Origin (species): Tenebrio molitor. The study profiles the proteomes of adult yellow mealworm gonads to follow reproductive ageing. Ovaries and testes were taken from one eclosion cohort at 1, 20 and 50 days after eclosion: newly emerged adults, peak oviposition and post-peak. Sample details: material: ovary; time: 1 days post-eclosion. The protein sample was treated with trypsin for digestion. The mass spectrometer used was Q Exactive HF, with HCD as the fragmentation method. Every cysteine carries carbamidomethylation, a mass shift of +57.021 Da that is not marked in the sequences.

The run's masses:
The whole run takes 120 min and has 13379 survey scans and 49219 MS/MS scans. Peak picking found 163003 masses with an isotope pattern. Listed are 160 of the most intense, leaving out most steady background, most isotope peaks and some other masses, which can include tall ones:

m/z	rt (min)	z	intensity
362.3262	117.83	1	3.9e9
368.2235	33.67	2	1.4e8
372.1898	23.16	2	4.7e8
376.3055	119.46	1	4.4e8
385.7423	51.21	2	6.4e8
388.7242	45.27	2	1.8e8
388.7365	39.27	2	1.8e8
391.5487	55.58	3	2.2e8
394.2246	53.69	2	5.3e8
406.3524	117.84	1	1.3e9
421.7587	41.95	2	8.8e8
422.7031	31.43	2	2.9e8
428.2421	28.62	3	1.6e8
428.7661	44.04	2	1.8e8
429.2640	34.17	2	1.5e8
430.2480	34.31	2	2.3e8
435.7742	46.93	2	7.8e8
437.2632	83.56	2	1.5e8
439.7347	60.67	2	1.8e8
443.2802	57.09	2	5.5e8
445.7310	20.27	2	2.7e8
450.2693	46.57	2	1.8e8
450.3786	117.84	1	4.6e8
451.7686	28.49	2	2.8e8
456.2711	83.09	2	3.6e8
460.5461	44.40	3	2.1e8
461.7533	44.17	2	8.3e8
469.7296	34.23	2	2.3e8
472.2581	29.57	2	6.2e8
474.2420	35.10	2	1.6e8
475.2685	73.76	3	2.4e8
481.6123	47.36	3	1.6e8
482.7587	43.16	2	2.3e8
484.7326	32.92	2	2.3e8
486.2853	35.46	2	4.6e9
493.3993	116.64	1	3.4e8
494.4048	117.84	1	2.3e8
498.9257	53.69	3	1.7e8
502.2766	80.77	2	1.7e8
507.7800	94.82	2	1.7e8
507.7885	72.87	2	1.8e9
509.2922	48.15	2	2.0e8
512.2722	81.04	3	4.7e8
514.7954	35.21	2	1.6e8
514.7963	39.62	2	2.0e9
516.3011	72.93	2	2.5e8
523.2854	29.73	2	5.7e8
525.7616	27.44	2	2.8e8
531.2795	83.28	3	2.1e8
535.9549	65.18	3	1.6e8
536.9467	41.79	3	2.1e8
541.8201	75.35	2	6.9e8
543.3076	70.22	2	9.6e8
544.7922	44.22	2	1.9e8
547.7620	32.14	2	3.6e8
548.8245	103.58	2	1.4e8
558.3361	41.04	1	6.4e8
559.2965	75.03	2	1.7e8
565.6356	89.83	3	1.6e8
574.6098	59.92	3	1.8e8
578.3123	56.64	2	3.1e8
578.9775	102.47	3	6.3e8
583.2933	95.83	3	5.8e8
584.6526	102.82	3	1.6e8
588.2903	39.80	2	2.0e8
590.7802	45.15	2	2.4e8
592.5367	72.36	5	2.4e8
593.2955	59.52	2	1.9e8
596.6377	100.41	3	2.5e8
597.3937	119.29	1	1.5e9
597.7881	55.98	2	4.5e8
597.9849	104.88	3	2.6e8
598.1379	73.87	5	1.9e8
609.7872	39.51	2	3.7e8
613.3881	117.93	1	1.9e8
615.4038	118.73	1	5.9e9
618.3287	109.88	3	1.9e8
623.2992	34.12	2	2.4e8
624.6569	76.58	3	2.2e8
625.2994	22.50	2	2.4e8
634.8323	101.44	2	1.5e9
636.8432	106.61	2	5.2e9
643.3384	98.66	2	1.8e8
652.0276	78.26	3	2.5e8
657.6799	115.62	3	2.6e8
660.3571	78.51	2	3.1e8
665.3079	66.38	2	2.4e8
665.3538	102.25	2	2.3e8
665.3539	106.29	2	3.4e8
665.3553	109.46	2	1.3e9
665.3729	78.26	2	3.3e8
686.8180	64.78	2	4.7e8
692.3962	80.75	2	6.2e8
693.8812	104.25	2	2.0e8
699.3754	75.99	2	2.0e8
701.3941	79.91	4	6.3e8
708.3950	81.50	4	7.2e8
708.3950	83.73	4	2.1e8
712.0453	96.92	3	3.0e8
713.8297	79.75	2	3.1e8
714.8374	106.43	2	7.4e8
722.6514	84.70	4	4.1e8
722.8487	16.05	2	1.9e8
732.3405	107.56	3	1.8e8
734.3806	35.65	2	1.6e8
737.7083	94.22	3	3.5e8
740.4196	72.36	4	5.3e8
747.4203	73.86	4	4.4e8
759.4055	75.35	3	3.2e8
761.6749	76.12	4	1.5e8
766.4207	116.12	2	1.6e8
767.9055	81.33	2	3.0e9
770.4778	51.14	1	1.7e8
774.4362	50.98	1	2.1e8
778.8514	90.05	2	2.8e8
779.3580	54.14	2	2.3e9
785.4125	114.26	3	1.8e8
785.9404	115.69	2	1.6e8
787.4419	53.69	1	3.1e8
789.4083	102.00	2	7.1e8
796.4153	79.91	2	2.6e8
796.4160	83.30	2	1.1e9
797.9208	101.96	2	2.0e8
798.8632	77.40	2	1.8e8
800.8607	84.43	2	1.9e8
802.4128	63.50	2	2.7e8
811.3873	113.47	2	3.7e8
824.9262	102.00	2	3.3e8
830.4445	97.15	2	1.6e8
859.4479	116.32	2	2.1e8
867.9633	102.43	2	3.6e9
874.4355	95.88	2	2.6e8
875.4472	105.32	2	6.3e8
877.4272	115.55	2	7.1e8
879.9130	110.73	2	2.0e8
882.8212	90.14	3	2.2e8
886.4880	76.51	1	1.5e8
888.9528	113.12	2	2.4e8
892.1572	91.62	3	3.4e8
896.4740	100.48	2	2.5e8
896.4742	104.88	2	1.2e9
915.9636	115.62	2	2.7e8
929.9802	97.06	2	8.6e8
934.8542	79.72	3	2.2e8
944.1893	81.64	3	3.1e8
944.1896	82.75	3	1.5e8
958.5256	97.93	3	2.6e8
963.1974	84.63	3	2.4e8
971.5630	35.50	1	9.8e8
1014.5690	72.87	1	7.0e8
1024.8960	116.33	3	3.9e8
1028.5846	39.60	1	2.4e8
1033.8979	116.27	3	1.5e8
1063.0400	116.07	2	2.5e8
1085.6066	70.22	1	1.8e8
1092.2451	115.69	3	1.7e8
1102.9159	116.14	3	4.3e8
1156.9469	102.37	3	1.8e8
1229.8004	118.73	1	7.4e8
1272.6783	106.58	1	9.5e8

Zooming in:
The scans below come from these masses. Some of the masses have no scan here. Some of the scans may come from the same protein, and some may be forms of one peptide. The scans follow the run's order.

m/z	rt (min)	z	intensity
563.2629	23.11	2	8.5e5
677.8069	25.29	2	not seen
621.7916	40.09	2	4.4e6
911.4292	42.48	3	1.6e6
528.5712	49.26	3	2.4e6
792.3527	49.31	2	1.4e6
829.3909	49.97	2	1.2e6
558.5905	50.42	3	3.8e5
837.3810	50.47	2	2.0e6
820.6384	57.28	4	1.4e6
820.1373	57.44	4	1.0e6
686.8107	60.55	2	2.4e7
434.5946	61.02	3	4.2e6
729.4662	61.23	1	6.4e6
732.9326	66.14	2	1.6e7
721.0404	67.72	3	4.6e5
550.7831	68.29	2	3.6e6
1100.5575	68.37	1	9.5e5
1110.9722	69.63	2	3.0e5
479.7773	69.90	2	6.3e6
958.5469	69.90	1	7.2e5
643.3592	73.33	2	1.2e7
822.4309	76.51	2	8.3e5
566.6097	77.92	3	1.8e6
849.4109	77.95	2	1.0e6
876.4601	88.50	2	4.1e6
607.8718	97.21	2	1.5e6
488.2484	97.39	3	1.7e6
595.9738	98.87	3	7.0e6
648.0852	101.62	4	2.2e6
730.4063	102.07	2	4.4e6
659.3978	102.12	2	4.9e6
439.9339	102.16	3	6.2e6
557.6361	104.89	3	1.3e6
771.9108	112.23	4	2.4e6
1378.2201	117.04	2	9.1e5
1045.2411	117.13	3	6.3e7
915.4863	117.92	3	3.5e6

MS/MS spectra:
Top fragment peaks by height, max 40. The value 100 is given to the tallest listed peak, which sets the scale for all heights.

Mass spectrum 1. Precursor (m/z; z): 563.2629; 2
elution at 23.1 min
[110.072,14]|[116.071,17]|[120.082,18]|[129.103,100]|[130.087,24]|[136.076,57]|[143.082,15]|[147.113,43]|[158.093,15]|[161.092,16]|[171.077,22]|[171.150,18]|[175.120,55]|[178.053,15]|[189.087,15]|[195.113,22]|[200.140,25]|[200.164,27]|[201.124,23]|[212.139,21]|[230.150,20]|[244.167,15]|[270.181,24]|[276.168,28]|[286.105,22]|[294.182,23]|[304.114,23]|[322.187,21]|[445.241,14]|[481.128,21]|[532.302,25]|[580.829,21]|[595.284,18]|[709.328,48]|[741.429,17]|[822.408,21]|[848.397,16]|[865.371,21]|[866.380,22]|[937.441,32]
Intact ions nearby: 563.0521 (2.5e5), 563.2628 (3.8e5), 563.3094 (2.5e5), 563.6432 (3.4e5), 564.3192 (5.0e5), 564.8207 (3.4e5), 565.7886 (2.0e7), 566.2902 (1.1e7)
Ranking:
- STDINYEQR | 0.99
Protein: Tetratricopeptide repeat protein 14 (GEV33_012922, A0A8J6H9V0)
Interpreted peaks: 136.076 [Y immonium] | 158.093 [y1-NH3] | 161.092 [a2] | 171.077 [b2-H2O] | 175.120 [y1] | 189.087 [b2] | 286.105 [b3-H2O] | 304.114 [b3] | 595.284 [y4] | 709.328 [y5] | 822.408 [y6] | 937.441 [y7]

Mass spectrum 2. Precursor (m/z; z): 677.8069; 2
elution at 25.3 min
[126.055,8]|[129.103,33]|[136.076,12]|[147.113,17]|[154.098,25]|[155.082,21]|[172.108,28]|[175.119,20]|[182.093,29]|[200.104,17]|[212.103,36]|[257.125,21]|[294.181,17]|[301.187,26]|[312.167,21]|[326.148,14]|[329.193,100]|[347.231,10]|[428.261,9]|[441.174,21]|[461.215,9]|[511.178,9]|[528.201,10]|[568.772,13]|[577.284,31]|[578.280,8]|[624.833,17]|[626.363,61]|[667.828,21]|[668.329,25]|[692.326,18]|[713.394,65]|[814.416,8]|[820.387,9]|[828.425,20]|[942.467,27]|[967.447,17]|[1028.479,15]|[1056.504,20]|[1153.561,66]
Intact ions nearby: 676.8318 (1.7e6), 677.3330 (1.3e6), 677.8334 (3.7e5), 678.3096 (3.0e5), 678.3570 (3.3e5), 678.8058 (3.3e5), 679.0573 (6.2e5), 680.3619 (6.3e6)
Ranking:
- AANMFQSNGSAEK | 0.90
Protein: ADP-ribosylation factor GTPase-activating protein 1 (GEV33_010661, A0A8J6HCH3)
Interpreted peaks: 129.103 [y1-H2O] | 147.113 [y1] | 257.125 [b3] | 692.326 [y7] | 820.387 [y8] | 967.447 [y9]

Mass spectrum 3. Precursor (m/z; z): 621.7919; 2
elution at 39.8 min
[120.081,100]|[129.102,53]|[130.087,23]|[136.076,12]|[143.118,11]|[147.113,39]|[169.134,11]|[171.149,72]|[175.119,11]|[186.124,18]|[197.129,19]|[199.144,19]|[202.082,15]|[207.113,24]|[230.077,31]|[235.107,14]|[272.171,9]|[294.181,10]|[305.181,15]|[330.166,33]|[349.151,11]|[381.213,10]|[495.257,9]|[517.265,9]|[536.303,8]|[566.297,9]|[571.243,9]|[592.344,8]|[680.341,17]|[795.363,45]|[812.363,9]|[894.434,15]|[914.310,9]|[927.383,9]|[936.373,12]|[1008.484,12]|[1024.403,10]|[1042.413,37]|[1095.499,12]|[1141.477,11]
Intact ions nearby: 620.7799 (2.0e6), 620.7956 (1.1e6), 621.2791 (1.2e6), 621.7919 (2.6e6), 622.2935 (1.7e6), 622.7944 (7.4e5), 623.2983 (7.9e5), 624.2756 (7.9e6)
Ranking:
- FSNVDNANSFK | 0.99
Protein: RanBD1 domain-containing protein (GEV33_011436, A0A8J6HB03)
Interpreted peaks: 120.081 [F immonium] | 129.102 [y1-H2O] | 130.087 [y1-NH3] | 147.113 [y1] | 202.082 [SN internal] | 207.113 [a2] | 230.077 [DN internal] | 235.107 [b2] | 294.181 [y2] | 349.151 [b3] | 381.213 [y3] | 495.257 [y4] | 566.297 [y5] | 680.341 [y6] | 795.363 [y7] | 894.434 [y8] | 1008.484 [y9] | 1095.499 [y10]

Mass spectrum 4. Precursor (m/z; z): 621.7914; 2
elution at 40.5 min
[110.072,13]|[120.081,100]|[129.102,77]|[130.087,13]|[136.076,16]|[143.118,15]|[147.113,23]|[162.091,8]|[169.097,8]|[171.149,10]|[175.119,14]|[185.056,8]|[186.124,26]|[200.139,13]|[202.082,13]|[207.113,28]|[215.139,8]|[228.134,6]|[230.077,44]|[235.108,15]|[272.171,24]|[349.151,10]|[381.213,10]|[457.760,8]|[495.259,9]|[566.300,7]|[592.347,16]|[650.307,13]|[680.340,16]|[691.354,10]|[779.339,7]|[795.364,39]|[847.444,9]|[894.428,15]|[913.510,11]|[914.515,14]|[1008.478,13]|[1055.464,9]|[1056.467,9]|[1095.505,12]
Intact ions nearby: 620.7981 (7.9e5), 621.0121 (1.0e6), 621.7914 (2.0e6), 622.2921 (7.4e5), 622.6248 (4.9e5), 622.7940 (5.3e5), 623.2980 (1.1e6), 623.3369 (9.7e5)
The same precursor as scan 3. Recurring here: scan 3's y3, y4, y5, y6, y7, y8, y9 and y10.
Ranking:
- FSNVDNANSFK | 0.99
Protein: RanBD1 domain-containing protein (GEV33_011436, A0A8J6HB03)
Interpreted peaks: 120.081 [F immonium] | 129.102 [y1-H2O] | 130.087 [y1-NH3] | 147.113 [y1] | 202.082 [SN internal] | 207.113 [a2] | 230.077 [DN internal] | 235.108 [b2] | 349.151 [b3] | 381.213 [y3] | 495.259 [y4] | 566.300 [y5] | 680.340 [y6] | 795.364 [y7] | 894.428 [y8] | 1008.478 [y9] | 1095.505 [y10]

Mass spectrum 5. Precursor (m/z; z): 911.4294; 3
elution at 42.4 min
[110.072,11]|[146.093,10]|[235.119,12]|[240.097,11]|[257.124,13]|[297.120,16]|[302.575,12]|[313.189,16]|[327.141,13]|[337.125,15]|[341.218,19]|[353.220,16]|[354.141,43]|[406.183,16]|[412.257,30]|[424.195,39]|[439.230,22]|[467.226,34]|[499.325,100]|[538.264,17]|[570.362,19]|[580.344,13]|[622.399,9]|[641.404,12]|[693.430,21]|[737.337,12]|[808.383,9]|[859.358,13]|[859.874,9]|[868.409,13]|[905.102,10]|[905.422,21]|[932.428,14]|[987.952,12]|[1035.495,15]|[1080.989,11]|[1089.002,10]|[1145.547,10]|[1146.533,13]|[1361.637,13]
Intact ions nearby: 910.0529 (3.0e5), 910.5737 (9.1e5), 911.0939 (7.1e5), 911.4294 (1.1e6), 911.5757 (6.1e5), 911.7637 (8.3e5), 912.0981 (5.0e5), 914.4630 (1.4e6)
Ranking: unknown

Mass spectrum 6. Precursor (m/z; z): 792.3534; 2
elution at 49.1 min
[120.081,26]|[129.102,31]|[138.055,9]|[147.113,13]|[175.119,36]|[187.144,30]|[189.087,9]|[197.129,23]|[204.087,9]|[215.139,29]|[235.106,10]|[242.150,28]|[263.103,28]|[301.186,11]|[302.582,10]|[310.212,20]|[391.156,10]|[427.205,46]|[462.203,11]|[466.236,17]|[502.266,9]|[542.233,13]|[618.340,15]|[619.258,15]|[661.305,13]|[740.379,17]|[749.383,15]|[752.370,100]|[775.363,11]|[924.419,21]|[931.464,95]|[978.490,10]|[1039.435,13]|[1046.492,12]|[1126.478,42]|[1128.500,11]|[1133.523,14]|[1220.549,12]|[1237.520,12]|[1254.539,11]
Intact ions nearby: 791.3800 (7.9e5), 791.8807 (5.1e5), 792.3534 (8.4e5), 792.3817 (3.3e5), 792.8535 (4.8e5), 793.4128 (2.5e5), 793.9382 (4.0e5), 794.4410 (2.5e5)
Ranking:
- FDTSSDPSEWKER | 0.99
Protein: RanBD1 domain-containing protein (GEV33_011436, A0A8J6HB03)
Interpreted peaks: 120.081 [F immonium] | 175.119 [y1] | 235.106 [a2] | 263.103 [b2] | 466.236 [y7²⁺] | 618.340 [y4] | 661.305 [y11²⁺] | 931.464 [y7] | 1046.492 [y8] | 1133.523 [y9] | 1220.549 [y10]

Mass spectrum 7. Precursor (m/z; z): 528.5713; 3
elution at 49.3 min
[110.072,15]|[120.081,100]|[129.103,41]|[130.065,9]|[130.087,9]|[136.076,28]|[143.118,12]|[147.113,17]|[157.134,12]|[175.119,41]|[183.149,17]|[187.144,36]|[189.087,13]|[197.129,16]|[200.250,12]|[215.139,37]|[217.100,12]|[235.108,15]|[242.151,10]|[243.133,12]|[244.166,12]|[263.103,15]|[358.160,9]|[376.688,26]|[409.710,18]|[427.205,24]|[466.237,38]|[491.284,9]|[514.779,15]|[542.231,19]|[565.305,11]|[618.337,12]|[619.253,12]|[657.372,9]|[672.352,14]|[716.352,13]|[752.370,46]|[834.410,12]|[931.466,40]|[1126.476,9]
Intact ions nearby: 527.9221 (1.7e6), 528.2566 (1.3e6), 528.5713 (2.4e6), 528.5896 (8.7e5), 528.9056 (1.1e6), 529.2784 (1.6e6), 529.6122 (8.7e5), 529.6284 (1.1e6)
The same neutral mass as scan 6, in a different charge state and at about the same time. Shared peaks include that scan's b2, y1, y4, y7 and y7²⁺.
Ranking:
- FDTSSDPSEWKER | 0.90
Protein: RanBD1 domain-containing protein (GEV33_011436, A0A8J6HB03)
Interpreted peaks: 120.081 [F immonium] | 175.119 [y1] | 235.108 [a2] | 263.103 [b2] | 466.237 [y7²⁺] | 618.337 [y4] | 834.410 [y6] | 931.466 [y7]
Likely co-fragmented peptide: ITIQSDGDPIDHDR (3+), giving 215.139 [b2] | 427.205 [y3] | 542.231 [y4] | 752.370 [y6] | 1126.476 [y10]

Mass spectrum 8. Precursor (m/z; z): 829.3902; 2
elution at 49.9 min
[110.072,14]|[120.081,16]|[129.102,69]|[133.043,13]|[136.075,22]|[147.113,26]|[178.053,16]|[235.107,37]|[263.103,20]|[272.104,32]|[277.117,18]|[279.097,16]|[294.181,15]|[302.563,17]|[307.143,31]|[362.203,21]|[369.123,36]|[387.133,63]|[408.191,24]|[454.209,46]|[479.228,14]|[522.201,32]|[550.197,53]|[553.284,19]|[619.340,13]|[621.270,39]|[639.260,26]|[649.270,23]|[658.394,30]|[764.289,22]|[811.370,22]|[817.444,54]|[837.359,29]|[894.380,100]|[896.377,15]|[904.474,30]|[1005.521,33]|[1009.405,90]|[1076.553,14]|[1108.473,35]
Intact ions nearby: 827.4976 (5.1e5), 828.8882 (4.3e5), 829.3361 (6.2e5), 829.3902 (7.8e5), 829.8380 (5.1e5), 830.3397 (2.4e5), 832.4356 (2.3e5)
Ranking:
- DFSGSSATSPTGSISQK at M+1 | 0.99
Protein: ADP-ribosylation factor GTPase-activating protein 1 (GEV33_010661, A0A8J6HCH3)
Interpreted peaks: 120.081 [F immonium] | 129.102 [y1-H2O] | 147.113 [y1] | 235.107 [a2] | 263.103 [b2] | 362.203 [y3] | 619.340 [y6] | 817.444 [y8] | 904.474 [y9] | 1005.521 [y10] | 1076.553 [y11]

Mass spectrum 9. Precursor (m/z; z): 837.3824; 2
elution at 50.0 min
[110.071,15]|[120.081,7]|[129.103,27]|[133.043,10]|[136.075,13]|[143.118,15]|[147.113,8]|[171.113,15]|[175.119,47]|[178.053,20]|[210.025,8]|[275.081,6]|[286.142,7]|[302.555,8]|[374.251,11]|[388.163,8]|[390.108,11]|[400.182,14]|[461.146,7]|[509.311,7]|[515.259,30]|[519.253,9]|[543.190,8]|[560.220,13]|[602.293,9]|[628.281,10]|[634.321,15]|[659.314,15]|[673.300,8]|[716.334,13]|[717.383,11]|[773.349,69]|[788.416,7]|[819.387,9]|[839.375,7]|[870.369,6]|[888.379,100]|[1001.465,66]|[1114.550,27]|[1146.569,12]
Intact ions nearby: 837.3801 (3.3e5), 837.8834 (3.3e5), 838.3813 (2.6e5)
Ranking:
- VADNCLIDGGGSPQDR | 0.99
Protein: Uncharacterized protein (GEV33_001306, A0A8J6HMJ1)
Interpreted peaks: 133.043 [C(cam) immonium] | 143.118 [a2] | 171.113 [b2] | 175.119 [y1] | 275.081 [NC internal] | 286.142 [b3] | 388.163 [NCL internal] | 390.108 [DNC internal] | 400.182 [b4] | 461.146 [ADNC internal] | 515.259 [y4] | 543.190 [b5-NH3] | 560.220 [b5] | 602.293 [y5] | 659.314 [y6] | 673.300 [b6] | 716.334 [y7] | 773.349 [y8] | 870.369 [y9-H2O] | 888.379 [y9] | 1001.465 [y10] | 1114.550 [y11]

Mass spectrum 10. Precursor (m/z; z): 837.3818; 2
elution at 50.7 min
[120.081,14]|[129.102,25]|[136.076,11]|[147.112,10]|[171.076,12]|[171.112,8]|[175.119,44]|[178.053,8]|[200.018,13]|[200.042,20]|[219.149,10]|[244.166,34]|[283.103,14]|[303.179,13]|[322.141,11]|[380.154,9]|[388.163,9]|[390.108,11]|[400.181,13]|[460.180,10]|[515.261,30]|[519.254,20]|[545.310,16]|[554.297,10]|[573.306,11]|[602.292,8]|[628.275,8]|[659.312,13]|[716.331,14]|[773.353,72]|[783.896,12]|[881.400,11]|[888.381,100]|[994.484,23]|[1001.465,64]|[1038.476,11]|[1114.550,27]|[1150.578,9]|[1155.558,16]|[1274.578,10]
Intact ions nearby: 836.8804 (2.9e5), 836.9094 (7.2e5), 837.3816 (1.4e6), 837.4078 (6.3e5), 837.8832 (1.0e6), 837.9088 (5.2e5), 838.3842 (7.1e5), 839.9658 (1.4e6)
The same precursor as scan 9. Recurring here: that scan's y4, y5, y6, y7, y8, y9, y10 and y11.
Ranking:
- VADNCLIDGGGSPQDR | 0.99
Protein: Uncharacterized protein (GEV33_001306, A0A8J6HMJ1)
Interpreted peaks: 171.112 [b2] | 175.119 [y1] | 388.163 [NCL internal] | 390.108 [DNC internal] | 400.181 [b4] | 515.261 [y4] | 602.292 [y5] | 659.312 [y6] | 716.331 [y7] | 773.353 [y8] | 888.381 [y9] | 1001.465 [y10] | 1114.550 [y11] | 1274.578 [y12]

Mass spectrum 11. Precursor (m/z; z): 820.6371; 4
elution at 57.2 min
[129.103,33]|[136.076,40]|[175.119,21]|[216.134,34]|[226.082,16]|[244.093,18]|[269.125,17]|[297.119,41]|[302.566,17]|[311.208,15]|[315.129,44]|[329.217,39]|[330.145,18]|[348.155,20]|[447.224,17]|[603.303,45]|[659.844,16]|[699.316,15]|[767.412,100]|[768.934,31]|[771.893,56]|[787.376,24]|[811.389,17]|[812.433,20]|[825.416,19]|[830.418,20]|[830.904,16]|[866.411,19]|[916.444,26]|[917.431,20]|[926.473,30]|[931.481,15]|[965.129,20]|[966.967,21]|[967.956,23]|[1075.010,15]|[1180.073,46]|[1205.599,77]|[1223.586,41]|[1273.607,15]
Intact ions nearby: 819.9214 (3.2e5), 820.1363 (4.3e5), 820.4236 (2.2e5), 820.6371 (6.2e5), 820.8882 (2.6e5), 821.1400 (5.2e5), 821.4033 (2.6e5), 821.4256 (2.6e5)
Ranking:
- ENAAPSYVSPNSQTTATIEDRPDEKGESQR at M+2 | 0.60
Protein: ADP-ribosylation factor GTPase-activating protein 1 (GEV33_010661, A0A8J6HCH3), if the peptide is right
Interpreted peaks: 136.076 [Y immonium] | 175.119 [y1] | 226.082 [b2-H2O] | 244.093 [b2] | 297.119 [b3-H2O] | 315.129 [b3] | 330.145 [PSY-H2O internal] | 348.155 [PSY internal] | 447.224 [PSYV internal] | 916.444 [y16²⁺] | 966.967 [y17²⁺] | 1223.586 [y22²⁺]

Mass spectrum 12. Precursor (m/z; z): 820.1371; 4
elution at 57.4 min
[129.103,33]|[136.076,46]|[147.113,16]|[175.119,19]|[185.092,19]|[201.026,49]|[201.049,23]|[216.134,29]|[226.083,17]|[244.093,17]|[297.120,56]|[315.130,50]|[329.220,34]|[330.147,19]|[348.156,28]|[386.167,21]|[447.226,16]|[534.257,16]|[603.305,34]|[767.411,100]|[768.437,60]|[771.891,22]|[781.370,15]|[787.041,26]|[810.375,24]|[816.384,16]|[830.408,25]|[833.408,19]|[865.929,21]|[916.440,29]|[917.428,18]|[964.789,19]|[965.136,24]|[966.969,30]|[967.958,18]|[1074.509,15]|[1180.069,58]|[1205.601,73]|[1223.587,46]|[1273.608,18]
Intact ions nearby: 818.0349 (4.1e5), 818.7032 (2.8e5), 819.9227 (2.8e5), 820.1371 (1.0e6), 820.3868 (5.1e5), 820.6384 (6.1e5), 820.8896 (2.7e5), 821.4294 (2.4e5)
Ranking:
- ENAAPSYVSPNSQTTATIEDRPDEKGESQR | 0.90
Protein: ADP-ribosylation factor GTPase-activating protein 1 (GEV33_010661, A0A8J6HCH3)
Interpreted peaks: 136.076 [Y immonium] | 175.119 [y1] | 185.092 [PS internal] | 226.083 [b2-H2O] | 244.093 [b2] | 297.120 [b3-H2O] | 315.130 [b3] | 330.147 [PSY-H2O internal] | 348.156 [PSY internal] | 386.167 [b4] | 447.226 [PSYV internal] | 534.257 [PSYVS internal] | 787.041 [y21³⁺] | 816.384 [y7-NH3] | 830.408 [y14²⁺] | 833.408 [y7] | 865.929 [y15²⁺] | 916.440 [y16²⁺] | 964.789 [y26³⁺] | 966.969 [y17²⁺] | 1074.509 [y19²⁺] | 1180.069 [y21²⁺] | 1223.587 [y22²⁺]

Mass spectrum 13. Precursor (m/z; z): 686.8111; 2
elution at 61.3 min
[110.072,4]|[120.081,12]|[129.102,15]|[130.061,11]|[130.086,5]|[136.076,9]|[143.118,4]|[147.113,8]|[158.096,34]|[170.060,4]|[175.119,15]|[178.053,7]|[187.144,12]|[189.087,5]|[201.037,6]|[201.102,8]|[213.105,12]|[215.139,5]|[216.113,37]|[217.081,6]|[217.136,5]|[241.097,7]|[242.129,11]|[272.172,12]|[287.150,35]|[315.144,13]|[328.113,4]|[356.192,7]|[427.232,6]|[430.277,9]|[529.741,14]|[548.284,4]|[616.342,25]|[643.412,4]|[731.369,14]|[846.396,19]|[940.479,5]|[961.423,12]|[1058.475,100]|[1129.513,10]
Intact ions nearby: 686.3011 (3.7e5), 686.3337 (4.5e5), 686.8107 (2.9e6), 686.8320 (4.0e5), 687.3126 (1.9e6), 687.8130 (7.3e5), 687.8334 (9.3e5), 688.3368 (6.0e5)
Ranking:
- FSENEYANELR at M+1 | 0.40
- ELSNFTM(ox)DGQSK | 0.10
Protein: Tetratricopeptide repeat protein 14 (GEV33_012922, A0A8J6H9V0), if the peptide is right
Interpreted peaks, taking the likeliest candidate: 120.081 [F immonium] | 136.076 [Y immonium] | 175.119 [y1]

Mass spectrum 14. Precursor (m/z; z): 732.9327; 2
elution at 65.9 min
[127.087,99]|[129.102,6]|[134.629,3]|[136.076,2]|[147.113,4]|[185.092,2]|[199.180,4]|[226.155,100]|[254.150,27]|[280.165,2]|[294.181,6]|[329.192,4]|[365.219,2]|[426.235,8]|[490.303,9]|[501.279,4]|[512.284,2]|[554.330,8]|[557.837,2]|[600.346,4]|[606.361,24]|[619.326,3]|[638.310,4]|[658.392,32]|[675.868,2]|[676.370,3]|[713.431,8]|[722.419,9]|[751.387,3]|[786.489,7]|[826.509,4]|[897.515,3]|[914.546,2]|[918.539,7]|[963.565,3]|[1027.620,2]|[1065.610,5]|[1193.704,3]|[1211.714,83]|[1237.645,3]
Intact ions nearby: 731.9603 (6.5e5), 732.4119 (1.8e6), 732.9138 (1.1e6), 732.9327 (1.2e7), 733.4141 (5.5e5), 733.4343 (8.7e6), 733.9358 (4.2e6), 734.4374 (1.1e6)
Ranking:
- VPQTKPTRLEPAK | 0.30
Protein: Reverse transcriptase domain-containing protein (GEV33_011057, A0A8J6L5J0), if the peptide is right
Interpreted peaks: 129.102 [y1-H2O] | 147.113 [y1] | 426.235 [b4] | 554.330 [b5] | 713.431 [y6]

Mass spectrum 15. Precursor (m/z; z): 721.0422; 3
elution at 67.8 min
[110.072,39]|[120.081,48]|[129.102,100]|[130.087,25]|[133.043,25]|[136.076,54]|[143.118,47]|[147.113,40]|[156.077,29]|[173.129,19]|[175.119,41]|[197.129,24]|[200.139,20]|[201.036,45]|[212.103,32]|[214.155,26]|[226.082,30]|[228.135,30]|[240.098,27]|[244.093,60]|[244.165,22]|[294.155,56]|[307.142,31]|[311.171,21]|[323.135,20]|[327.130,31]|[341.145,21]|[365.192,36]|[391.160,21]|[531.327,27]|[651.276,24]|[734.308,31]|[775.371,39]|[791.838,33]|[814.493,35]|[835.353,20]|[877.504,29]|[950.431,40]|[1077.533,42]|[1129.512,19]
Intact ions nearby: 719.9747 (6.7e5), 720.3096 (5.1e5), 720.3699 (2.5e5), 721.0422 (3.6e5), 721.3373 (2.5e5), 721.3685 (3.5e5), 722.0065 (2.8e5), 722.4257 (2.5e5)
Ranking:
- QIEQDAPVNEASPHIANIGR at M+2 | 0.40
Protein: F-actin-capping protein subunit beta (GEV33_009057, A0A8J6HFJ3), if the peptide is right
Interpreted peaks: 110.072 [H immonium] | 175.119 [y1] | 214.155 [a2] | 877.504 [y8]

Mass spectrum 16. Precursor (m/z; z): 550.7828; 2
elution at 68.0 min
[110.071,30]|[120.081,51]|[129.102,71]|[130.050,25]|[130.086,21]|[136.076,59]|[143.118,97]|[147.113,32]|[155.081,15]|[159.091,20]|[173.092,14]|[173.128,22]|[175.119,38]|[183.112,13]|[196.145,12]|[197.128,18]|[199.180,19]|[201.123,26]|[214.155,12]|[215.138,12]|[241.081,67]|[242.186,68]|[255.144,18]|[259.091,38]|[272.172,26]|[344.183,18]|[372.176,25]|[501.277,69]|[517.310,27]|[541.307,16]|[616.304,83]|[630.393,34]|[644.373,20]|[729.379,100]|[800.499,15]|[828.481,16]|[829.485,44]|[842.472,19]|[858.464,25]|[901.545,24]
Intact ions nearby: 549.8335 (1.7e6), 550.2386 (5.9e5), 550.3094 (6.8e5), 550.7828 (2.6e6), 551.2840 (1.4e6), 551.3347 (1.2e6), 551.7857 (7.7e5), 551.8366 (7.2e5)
Ranking:
- (ac)-SEIIDTQPR | 0.99
Protein: RanBD1 domain-containing protein (GEV33_011436, A0A8J6HB03)
Interpreted peaks: 130.050 [b1] | 175.119 [y1] | 241.081 [b2-H2O] | 255.144 [y2-NH3] | 259.091 [b2] | 272.172 [y2] | 344.183 [a3] | 372.176 [b3] | 501.277 [y4] | 616.304 [y5] | 842.472 [y7]

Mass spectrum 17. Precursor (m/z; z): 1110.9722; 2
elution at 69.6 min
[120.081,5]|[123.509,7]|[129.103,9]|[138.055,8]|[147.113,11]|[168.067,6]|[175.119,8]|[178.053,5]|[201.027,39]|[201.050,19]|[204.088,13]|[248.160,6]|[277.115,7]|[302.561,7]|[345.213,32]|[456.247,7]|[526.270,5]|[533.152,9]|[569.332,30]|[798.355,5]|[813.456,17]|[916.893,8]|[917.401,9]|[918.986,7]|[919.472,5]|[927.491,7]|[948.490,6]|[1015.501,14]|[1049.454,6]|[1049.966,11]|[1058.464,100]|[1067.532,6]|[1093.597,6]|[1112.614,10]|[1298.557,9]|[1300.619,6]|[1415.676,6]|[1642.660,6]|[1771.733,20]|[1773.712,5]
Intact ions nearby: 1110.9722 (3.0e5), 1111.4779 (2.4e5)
Ranking:
- SDGQPCCDWVGNEGAGHFVK at M+1 | 0.80
Protein: phosphogluconate dehydrogenase (NADP(+)-dependent, decarboxylating) (GEV33_012331, A0A8J6H9Z1), if the peptide is right
Interpreted peaks: 120.081 [F immonium] | 129.103 [y1-H2O] | 147.113 [y1] | 916.893 [y16²⁺] | 917.401 [y16²⁺ iso1] | 1015.501 [y10] | 1415.676 [y13]

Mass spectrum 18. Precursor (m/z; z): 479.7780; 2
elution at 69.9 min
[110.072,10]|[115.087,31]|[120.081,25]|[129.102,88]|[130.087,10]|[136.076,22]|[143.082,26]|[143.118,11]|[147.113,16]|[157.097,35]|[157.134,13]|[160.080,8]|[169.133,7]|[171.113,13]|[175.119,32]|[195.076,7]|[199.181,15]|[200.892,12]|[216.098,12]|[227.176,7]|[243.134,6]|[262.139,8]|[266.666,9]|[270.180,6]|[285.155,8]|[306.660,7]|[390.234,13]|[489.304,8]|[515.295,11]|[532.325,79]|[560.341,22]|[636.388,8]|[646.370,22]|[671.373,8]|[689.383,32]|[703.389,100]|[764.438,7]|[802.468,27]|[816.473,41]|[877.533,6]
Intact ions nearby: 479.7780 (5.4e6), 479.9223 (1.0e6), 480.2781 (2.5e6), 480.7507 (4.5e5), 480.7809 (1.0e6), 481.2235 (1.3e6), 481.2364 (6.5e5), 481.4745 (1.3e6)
Ranking:
- AALGNPFIR | 0.99
Protein: ADP-ribosylation factor GTPase-activating protein 1 (GEV33_010661, A0A8J6HCH3)
Interpreted peaks: 115.087 [a2] | 120.081 [F immonium] | 143.082 [b2] | 143.118 [LG-CO internal] | 171.113 [LG internal] | 175.119 [y1] | 266.666 [y4²⁺] | 285.155 [LGN internal] | 515.295 [y4-NH3] | 532.325 [y4] | 646.370 [y5] | 703.389 [y6] | 816.473 [y7]

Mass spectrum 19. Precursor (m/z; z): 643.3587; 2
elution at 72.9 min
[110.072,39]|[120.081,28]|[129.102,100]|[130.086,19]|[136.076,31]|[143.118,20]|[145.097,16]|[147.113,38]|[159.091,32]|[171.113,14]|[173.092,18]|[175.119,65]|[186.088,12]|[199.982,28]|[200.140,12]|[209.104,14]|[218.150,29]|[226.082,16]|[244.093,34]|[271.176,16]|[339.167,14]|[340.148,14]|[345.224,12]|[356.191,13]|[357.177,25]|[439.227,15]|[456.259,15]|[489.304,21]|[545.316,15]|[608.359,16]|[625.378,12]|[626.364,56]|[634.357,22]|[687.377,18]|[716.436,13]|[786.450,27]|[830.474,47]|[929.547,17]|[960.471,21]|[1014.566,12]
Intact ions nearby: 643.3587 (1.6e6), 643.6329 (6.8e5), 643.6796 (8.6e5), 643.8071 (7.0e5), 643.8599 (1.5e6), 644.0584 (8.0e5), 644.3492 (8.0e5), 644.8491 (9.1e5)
Ranking:
- QDLVNNLGTIAK | 0.99
Protein: Heat shock protein 83 (GEV33_000545, A0A8J6LQX5)
Interpreted peaks: 129.102 [y1-H2O] | 130.086 [y1-NH3] | 147.113 [y1] | 200.140 [y2-H2O] | 218.150 [y2] | 226.082 [b2-H2O] | 244.093 [b2] | 339.167 [b3-H2O] | 340.148 [b3-NH3] | 357.177 [b3] | 489.304 [y5] | 634.357 [parent-H2O²⁺] | 716.436 [y7] | 830.474 [y8] | 929.547 [y9]
Likely co-fragmented peptide: TATDIVQVDGLR (2+), giving 173.092 [b2] | 175.119 [y1] | 345.224 [y3] | 687.377 [y6] | 786.450 [y7] | 1014.566 [y9]

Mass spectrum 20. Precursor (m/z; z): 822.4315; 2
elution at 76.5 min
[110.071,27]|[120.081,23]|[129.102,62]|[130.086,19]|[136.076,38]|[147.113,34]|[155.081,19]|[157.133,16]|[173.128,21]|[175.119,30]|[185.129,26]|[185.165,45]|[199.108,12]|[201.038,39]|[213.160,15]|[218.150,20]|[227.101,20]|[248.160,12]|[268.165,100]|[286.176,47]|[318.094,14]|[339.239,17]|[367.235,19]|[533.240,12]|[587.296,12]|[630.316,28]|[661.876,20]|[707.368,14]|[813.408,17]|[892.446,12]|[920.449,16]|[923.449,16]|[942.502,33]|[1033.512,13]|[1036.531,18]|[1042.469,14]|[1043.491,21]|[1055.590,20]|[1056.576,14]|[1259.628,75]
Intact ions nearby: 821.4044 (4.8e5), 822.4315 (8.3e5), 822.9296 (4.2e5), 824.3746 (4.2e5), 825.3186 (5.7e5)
Ranking:
- EAGVLHITDTGIGMTK at M+1 | 0.85
Protein: Heat shock protein 83 (GEV33_000545, A0A8J6LQX5)
Interpreted peaks: 110.071 [H immonium] | 129.102 [y1-H2O] | 130.086 [y1-NH3] | 147.113 [y1] | 248.160 [y2] | 587.296 [y11²⁺] | 707.368 [y7] | 813.408 [parent-NH3²⁺] | 923.449 [y9] | 1036.531 [y10]

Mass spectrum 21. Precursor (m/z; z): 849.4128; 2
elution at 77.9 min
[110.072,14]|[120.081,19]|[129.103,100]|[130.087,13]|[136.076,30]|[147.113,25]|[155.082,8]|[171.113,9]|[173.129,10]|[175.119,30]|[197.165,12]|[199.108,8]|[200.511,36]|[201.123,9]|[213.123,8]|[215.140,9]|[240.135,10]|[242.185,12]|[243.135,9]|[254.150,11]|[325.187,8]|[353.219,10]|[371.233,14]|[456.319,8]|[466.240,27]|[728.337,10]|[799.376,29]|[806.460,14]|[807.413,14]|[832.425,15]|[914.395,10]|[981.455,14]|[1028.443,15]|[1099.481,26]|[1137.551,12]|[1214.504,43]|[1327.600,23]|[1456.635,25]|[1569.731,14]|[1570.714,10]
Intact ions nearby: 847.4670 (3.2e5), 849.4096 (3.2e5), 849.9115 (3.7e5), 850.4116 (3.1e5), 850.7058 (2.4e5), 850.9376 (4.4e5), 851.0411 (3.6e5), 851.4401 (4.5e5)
Ranking:
- KLEIDANDAFDQYR | 0.99
Protein: F-actin-capping protein subunit beta (GEV33_009057, A0A8J6HFJ3)
Interpreted peaks: 120.081 [F immonium] | 136.076 [Y immonium] | 175.119 [y1] | 215.140 [LE-CO internal] | 242.185 [b2] | 243.135 [LE internal] | 353.219 [b3-H2O] | 371.233 [b3] | 466.240 [y3] | 728.337 [y5] | 799.376 [y6] | 914.395 [y7] | 1028.443 [y8] | 1099.481 [y9] | 1214.504 [y10] | 1327.600 [y11] | 1456.635 [y12] | 1569.731 [y13]

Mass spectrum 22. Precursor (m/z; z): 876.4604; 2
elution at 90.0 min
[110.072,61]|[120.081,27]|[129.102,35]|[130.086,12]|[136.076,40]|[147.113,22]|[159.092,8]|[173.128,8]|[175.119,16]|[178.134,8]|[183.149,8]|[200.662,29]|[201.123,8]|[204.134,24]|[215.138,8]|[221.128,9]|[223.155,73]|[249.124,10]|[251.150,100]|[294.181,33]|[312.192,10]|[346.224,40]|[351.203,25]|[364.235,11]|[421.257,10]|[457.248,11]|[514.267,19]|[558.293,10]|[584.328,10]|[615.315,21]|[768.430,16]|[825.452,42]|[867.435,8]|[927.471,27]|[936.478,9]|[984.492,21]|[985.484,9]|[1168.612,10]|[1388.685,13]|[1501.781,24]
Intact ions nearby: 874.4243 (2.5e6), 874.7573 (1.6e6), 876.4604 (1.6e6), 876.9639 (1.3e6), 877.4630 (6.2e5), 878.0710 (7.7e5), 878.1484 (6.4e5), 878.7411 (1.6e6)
Ranking: no confident match

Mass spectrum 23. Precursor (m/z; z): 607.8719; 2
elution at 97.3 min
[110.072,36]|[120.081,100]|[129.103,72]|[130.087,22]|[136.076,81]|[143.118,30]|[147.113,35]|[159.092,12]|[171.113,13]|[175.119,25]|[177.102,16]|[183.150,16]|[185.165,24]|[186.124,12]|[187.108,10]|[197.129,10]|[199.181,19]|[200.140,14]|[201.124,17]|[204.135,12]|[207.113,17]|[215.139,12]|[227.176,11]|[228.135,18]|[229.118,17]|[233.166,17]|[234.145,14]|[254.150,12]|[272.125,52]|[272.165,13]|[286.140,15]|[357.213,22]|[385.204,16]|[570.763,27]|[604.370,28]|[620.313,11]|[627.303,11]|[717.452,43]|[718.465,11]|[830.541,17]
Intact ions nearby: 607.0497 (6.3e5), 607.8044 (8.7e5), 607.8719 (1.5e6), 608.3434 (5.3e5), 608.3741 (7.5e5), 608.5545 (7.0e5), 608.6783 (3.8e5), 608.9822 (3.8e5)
Ranking:
- VGDLIIGTIVSK | 0.99
Protein: Tetratricopeptide repeat protein 14 (GEV33_012922, A0A8J6H9V0)
Interpreted peaks: 129.103 [a2] | 130.087 [y1-NH3] | 147.113 [y1] | 234.145 [y2] | 272.125 [b3] | 286.140 [GDL internal] | 604.370 [y6] | 717.452 [y7] | 830.541 [y8]

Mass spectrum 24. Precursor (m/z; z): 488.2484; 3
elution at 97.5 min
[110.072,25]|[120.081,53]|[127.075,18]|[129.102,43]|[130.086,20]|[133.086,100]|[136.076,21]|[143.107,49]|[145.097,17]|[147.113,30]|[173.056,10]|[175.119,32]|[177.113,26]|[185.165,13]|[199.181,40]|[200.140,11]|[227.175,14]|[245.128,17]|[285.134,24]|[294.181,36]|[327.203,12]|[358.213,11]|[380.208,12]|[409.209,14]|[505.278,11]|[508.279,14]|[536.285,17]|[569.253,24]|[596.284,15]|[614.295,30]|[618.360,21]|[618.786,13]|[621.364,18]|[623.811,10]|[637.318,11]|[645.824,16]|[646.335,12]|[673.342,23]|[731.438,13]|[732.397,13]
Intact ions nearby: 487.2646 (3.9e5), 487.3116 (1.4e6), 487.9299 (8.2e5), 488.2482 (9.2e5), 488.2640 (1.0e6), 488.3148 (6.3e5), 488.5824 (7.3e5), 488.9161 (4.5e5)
Ranking:
- LLVSDFDHFVDR | 0.90
Protein: C2H2-type domain-containing protein (GEV33_010176, A0A8J6L6X0)
Interpreted peaks: 110.072 [H immonium] | 120.081 [F immonium] | 175.119 [y1] | 199.181 [a2] | 227.175 [b2] | 536.285 [y4] | 569.253 [y9²⁺] | 618.786 [y10²⁺] | 673.342 [y5]

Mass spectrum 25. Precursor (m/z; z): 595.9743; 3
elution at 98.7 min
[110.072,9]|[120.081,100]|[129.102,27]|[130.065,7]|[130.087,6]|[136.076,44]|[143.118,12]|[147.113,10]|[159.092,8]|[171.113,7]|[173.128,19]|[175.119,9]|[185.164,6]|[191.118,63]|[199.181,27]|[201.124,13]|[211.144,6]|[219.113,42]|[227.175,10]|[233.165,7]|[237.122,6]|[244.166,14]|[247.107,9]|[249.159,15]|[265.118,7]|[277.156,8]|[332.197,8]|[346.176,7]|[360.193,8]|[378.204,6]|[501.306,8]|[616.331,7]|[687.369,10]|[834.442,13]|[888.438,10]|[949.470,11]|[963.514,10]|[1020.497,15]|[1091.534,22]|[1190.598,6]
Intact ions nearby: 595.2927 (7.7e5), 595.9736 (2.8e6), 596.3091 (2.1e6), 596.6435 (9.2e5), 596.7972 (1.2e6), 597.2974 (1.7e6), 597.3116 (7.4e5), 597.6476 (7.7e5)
Ranking:
- AFLYTVAADFADEKPK | 0.99
Protein: RanBD1 domain-containing protein (GEV33_011436, A0A8J6HB03)
Interpreted peaks: 120.081 [F immonium] | 129.102 [y1-H2O] | 130.087 [y1-NH3] | 136.076 [Y immonium] | 143.118 [VA-CO internal] | 147.113 [y1] | 171.113 [VA internal] | 173.128 [TV-CO internal] | 191.118 [a2] | 201.124 [TV internal] | 219.113 [b2] | 237.122 [YT-CO internal] | 244.166 [y2] | 247.107 [YT-H2O internal] | 249.159 [LY-CO internal] | 265.118 [YT internal] | 277.156 [LY internal] | 332.197 [b3] | 360.193 [LYT-H2O internal] | 378.204 [LYT internal] | 501.306 [y4] | 616.331 [y5] | 687.369 [y6] | 834.442 [y7] | 949.470 [y8] | 1020.497 [y9] | 1091.534 [y10] | 1190.598 [y11]

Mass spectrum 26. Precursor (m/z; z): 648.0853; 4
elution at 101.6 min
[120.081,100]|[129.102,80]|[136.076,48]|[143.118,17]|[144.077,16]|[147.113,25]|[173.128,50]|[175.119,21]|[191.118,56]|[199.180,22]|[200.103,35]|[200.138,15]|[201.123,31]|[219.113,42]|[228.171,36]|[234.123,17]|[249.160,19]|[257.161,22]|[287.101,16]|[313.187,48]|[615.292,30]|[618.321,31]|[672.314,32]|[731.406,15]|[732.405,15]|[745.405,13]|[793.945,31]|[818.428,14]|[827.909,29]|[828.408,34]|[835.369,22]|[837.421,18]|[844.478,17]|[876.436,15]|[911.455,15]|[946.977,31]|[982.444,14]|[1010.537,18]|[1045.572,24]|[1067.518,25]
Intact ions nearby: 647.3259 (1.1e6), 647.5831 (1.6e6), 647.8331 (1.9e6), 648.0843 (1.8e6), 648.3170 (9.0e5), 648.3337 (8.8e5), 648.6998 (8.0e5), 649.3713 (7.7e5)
Ranking:
- AFLYTVAADFADEKPKSECLAIK at M+2 | 0.90
Protein: RanBD1 domain-containing protein (GEV33_011436, A0A8J6HB03)
Interpreted peaks: 120.081 [F immonium] | 129.102 [y1-H2O] | 136.076 [Y immonium] | 147.113 [y1] | 191.118 [a2] | 219.113 [b2] | 313.187 [PKS internal] | 818.428 [y14²⁺] | 911.455 [y16²⁺] | 946.977 [y17²⁺] | 1045.572 [y9]

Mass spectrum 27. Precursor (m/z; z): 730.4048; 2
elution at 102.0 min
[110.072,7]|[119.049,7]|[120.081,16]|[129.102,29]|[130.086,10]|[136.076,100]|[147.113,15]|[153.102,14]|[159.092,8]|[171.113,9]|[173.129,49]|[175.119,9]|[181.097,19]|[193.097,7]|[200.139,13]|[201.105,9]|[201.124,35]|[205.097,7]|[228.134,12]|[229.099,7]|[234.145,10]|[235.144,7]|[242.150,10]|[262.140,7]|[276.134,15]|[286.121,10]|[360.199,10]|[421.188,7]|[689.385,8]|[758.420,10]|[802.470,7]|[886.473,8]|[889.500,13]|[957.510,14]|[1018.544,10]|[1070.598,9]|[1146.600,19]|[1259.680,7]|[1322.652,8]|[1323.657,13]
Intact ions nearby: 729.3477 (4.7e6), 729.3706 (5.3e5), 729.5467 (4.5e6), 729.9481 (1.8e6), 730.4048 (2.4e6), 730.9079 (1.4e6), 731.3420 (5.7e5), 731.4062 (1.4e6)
Ranking:
- SILGAESIQDLVSK | 0.99
Protein: phosphogluconate dehydrogenase (NADP(+)-dependent, decarboxylating) (GEV33_012331, A0A8J6H9Z1)
Interpreted peaks: 129.102 [y1-H2O] | 130.086 [y1-NH3] | 147.113 [y1] | 173.129 [a2] | 201.124 [b2] | 234.145 [y2] | 242.150 [LGA internal] | 689.385 [y6] | 802.470 [y7] | 889.500 [y8] | 1018.544 [y9] | 1146.600 [y11] | 1259.680 [y12]

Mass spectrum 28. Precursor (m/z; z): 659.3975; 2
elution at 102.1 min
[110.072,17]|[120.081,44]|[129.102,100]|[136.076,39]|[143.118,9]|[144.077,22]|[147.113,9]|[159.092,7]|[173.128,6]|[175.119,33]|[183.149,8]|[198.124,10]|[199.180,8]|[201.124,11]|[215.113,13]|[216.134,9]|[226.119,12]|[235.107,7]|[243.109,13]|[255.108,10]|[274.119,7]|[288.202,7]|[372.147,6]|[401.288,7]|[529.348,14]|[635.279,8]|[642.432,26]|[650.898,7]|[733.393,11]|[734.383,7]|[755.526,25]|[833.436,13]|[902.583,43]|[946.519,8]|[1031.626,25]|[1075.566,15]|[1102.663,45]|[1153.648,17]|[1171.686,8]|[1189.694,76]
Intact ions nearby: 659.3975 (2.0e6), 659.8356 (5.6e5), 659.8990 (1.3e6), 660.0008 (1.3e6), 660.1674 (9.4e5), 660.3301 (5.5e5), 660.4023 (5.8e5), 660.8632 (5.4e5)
Ranking:
- KSAEFLLQLLR | 0.99
Protein: Large ribosomal subunit protein uL22 (GEV33_007659, A0A8J6HHY1)
Interpreted peaks: 120.081 [F immonium] | 175.119 [y1] | 198.124 [b2-H2O] | 216.134 [b2] | 288.202 [y2] | 401.288 [y3] | 529.348 [y4] | 642.432 [y5] | 902.583 [y7] | 1031.626 [y8] | 1102.663 [y9] | 1171.686 [y10-H2O] | 1189.694 [y10]

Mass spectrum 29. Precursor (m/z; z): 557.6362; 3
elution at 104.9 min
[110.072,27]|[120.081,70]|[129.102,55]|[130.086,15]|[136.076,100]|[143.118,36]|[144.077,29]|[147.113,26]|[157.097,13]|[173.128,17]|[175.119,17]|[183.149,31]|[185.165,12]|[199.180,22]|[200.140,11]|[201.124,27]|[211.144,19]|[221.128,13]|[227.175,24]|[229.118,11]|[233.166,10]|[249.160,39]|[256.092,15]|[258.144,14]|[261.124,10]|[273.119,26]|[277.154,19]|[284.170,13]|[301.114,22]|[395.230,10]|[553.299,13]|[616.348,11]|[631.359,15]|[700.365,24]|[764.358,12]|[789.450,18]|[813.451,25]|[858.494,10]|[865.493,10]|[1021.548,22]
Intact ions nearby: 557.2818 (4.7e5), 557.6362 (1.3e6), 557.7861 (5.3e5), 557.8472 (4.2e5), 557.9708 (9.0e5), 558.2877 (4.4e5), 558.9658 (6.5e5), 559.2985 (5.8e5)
Ranking:
- IYYPIYNISFLHK | 0.99
Protein: Cytochrome P450 monooxygenase (GEV33_007355, A0A8J6LIW8)
Interpreted peaks: 110.072 [H immonium] | 120.081 [F immonium] | 129.102 [y1-H2O] | 130.086 [y1-NH3] | 136.076 [Y immonium] | 147.113 [y1] | 173.128 [IS-CO internal] | 183.149 [PI-CO internal] | 201.124 [IS internal] | 211.144 [PI internal] | 249.160 [a2] | 261.124 [YP internal] | 277.154 [b2] | 284.170 [y2] | 616.348 [y10²⁺] | 631.359 [y5] | 858.494 [y7] | 1021.548 [y8]

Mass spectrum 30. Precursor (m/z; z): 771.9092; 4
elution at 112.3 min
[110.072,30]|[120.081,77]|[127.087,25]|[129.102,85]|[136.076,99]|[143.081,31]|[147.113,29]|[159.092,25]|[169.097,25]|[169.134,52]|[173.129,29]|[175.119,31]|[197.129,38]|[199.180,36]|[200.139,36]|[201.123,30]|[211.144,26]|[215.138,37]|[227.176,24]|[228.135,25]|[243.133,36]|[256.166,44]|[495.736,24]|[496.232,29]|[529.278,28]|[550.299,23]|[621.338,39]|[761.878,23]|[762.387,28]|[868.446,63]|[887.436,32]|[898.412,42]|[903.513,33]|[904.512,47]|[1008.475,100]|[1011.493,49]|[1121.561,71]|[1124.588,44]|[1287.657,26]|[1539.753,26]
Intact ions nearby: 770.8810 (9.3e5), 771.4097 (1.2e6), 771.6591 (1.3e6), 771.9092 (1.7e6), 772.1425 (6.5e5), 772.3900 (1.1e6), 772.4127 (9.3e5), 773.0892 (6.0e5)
Ranking: unassigned

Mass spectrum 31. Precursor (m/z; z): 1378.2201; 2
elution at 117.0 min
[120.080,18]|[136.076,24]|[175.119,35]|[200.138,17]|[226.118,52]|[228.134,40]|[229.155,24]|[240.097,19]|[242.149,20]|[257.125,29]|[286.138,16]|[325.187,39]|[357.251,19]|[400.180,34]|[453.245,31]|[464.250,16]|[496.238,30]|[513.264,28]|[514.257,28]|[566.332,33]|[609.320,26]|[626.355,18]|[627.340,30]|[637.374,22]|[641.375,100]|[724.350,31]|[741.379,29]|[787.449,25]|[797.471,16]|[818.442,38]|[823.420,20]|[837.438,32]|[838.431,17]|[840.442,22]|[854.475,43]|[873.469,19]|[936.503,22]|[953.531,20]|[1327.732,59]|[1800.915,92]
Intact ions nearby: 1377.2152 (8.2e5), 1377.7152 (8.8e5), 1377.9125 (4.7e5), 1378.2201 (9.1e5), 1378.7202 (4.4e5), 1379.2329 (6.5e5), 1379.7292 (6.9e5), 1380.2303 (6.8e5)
Ranking:
- NLGDLIDLVPSLCEDLLSSVDQPLK at M+2 | 0.90
Protein: F-actin-capping protein subunit beta (GEV33_009057, A0A8J6HFJ3)
Interpreted peaks: 200.138 [a2] | 226.118 [QP internal] | 228.134 [b2] | 286.138 [LGD internal] | 357.251 [y3] | 400.180 [b4] | 496.238 [b5-NH3] | 513.264 [b5] | 609.320 [b6-NH3] | 626.355 [b6] | 724.350 [b7-NH3] | 741.379 [b7] | 837.438 [b8-NH3] | 854.475 [b8] | 873.469 [y8] | 936.503 [b9-NH3] | 953.531 [b9] | 1800.915 [y16]

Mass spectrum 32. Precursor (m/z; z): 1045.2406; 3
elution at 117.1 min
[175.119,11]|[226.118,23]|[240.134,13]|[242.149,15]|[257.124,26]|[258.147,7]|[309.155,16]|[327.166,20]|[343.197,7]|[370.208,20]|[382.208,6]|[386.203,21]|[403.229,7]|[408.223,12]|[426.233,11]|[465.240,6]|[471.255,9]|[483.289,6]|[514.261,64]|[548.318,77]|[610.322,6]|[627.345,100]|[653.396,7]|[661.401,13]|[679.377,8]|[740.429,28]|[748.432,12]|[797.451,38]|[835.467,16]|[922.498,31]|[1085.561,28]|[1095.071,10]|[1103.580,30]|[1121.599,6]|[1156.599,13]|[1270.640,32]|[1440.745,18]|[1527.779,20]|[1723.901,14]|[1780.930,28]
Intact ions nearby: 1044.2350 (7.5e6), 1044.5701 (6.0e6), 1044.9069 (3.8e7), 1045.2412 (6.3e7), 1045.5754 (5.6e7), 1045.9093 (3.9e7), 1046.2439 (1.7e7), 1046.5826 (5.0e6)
Ranking: unknown

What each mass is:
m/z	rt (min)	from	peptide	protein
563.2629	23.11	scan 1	STDINYEQR	Tetratricopeptide repeat protein 14 (A0A8J6H9V0)
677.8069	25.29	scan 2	AANMFQSNGSAEK	ADP-ribosylation factor GTPase-activating protein 1 (A0A8J6HCH3)
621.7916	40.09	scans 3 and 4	FSNVDNANSFK	RanBD1 domain-containing protein (A0A8J6HB03)
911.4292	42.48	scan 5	no label	-
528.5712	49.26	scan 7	FDTSSDPSEWKER	RanBD1 domain-containing protein (A0A8J6HB03)
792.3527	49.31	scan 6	FDTSSDPSEWKER	RanBD1 domain-containing protein (A0A8J6HB03)
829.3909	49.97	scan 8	DFSGSSATSPTGSISQK at M+1	ADP-ribosylation factor GTPase-activating protein 1 (A0A8J6HCH3)
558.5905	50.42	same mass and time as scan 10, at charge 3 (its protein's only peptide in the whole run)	VADNCLIDGGGSPQDR	Uncharacterized protein (A0A8J6HMJ1) (rests on one peptide)
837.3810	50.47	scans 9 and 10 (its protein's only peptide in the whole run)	VADNCLIDGGGSPQDR	Uncharacterized protein (A0A8J6HMJ1) (rests on one peptide)
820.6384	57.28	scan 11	ENAAPSYVSPNSQTTATIEDRPDEKGESQR at M+2 (uncertain)	ADP-ribosylation factor GTPase-activating protein 1 (A0A8J6HCH3), if the peptide is right
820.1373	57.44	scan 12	ENAAPSYVSPNSQTTATIEDRPDEKGESQR	ADP-ribosylation factor GTPase-activating protein 1 (A0A8J6HCH3)
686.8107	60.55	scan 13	FSENEYANELR at M+1 (only a guess)	Tetratricopeptide repeat protein 14 (A0A8J6H9V0), if the peptide is right
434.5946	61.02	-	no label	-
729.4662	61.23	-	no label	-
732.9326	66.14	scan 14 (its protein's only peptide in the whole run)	VPQTKPTRLEPAK (only a guess)	Reverse transcriptase domain-containing protein (A0A8J6L5J0), if the peptide is right (rests on one peptide)
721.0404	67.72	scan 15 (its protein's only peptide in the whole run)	QIEQDAPVNEASPHIANIGR at M+2 (only a guess)	F-actin-capping protein subunit beta (A0A8J6HFJ3), if the peptide is right (rests on one peptide)
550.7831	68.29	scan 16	(ac)-SEIIDTQPR	RanBD1 domain-containing protein (A0A8J6HB03)
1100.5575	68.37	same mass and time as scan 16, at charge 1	(ac)-SEIIDTQPR	RanBD1 domain-containing protein (A0A8J6HB03)
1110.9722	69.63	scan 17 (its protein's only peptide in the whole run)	SDGQPCCDWVGNEGAGHFVK at M+1 (uncertain)	phosphogluconate dehydrogenase (NADP(+)-dependent, decarboxylating) (A0A8J6H9Z1), if the peptide is right (rests on one peptide)
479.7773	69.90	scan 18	AALGNPFIR	ADP-ribosylation factor GTPase-activating protein 1 (A0A8J6HCH3)
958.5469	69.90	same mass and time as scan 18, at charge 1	AALGNPFIR	ADP-ribosylation factor GTPase-activating protein 1 (A0A8J6HCH3)
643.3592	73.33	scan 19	QDLVNNLGTIAK	Heat shock protein 83 (A0A8J6LQX5)
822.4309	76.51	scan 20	EAGVLHITDTGIGMTK at M+1	Heat shock protein 83 (A0A8J6LQX5)
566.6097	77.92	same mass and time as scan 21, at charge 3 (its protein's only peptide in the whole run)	KLEIDANDAFDQYR	F-actin-capping protein subunit beta (A0A8J6HFJ3) (rests on one peptide)
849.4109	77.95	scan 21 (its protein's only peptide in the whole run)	KLEIDANDAFDQYR	F-actin-capping protein subunit beta (A0A8J6HFJ3) (rests on one peptide)
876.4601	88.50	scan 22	no label	-
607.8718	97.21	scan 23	VGDLIIGTIVSK	Tetratricopeptide repeat protein 14 (A0A8J6H9V0)
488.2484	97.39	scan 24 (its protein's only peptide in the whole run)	LLVSDFDHFVDR	C2H2-type domain-containing protein (A0A8J6L6X0) (rests on one peptide)
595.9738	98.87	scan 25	AFLYTVAADFADEKPK	RanBD1 domain-containing protein (A0A8J6HB03)
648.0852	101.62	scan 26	AFLYTVAADFADEKPKSECLAIK at M+2	RanBD1 domain-containing protein (A0A8J6HB03)
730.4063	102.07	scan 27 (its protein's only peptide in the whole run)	SILGAESIQDLVSK	phosphogluconate dehydrogenase (NADP(+)-dependent, decarboxylating) (A0A8J6H9Z1) (rests on one peptide)
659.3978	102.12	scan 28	KSAEFLLQLLR	Large ribosomal subunit protein uL22 (A0A8J6HHY1)
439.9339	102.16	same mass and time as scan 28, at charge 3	KSAEFLLQLLR	Large ribosomal subunit protein uL22 (A0A8J6HHY1)
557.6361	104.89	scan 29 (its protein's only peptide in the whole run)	IYYPIYNISFLHK	Cytochrome P450 monooxygenase (A0A8J6LIW8) (rests on one peptide)
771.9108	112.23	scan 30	no label	-
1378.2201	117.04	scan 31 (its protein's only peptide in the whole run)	NLGDLIDLVPSLCEDLLSSVDQPLK at M+2	F-actin-capping protein subunit beta (A0A8J6HFJ3) (rests on one peptide)
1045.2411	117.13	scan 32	no label	-
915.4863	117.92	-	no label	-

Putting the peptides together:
- Scans 1 and 23: 2 peptides of Tetratricopeptide repeat protein 14 (GEV33_012922, A0A8J6H9V0). These scans cover residues 132-143 and 591-599 of its 1369 residues. Scan 13 may belong here too.
- Scans 2, 8, 12 and 18: 4 peptides of ADP-ribosylation factor GTPase-activating protein 1 (GEV33_010661, A0A8J6HCH3). These scans cover residues 102-114, 250-258, 287-316 and 706-722 of its 1984 residues. Scan 11 may belong here too.
- Scans 3, 4, 6, 7, 16, 25 and 26: 5 peptides of RanBD1 domain-containing protein (GEV33_011436, A0A8J6HB03). These scans cover residues 2-10, 57-69 and 118-151 of its 207 residues.
- Scans 19 and 20: 2 peptides of Heat shock protein 83 (GEV33_000545, A0A8J6LQX5). These scans cover residues 142-169 of its 197 residues.
- Scans 21 and 31: 2 peptides of F-actin-capping protein subunit beta (GEV33_009057, A0A8J6HFJ3). These scans cover residues 24-48 and 95-108 of its 275 residues. Scan 15 may belong here too.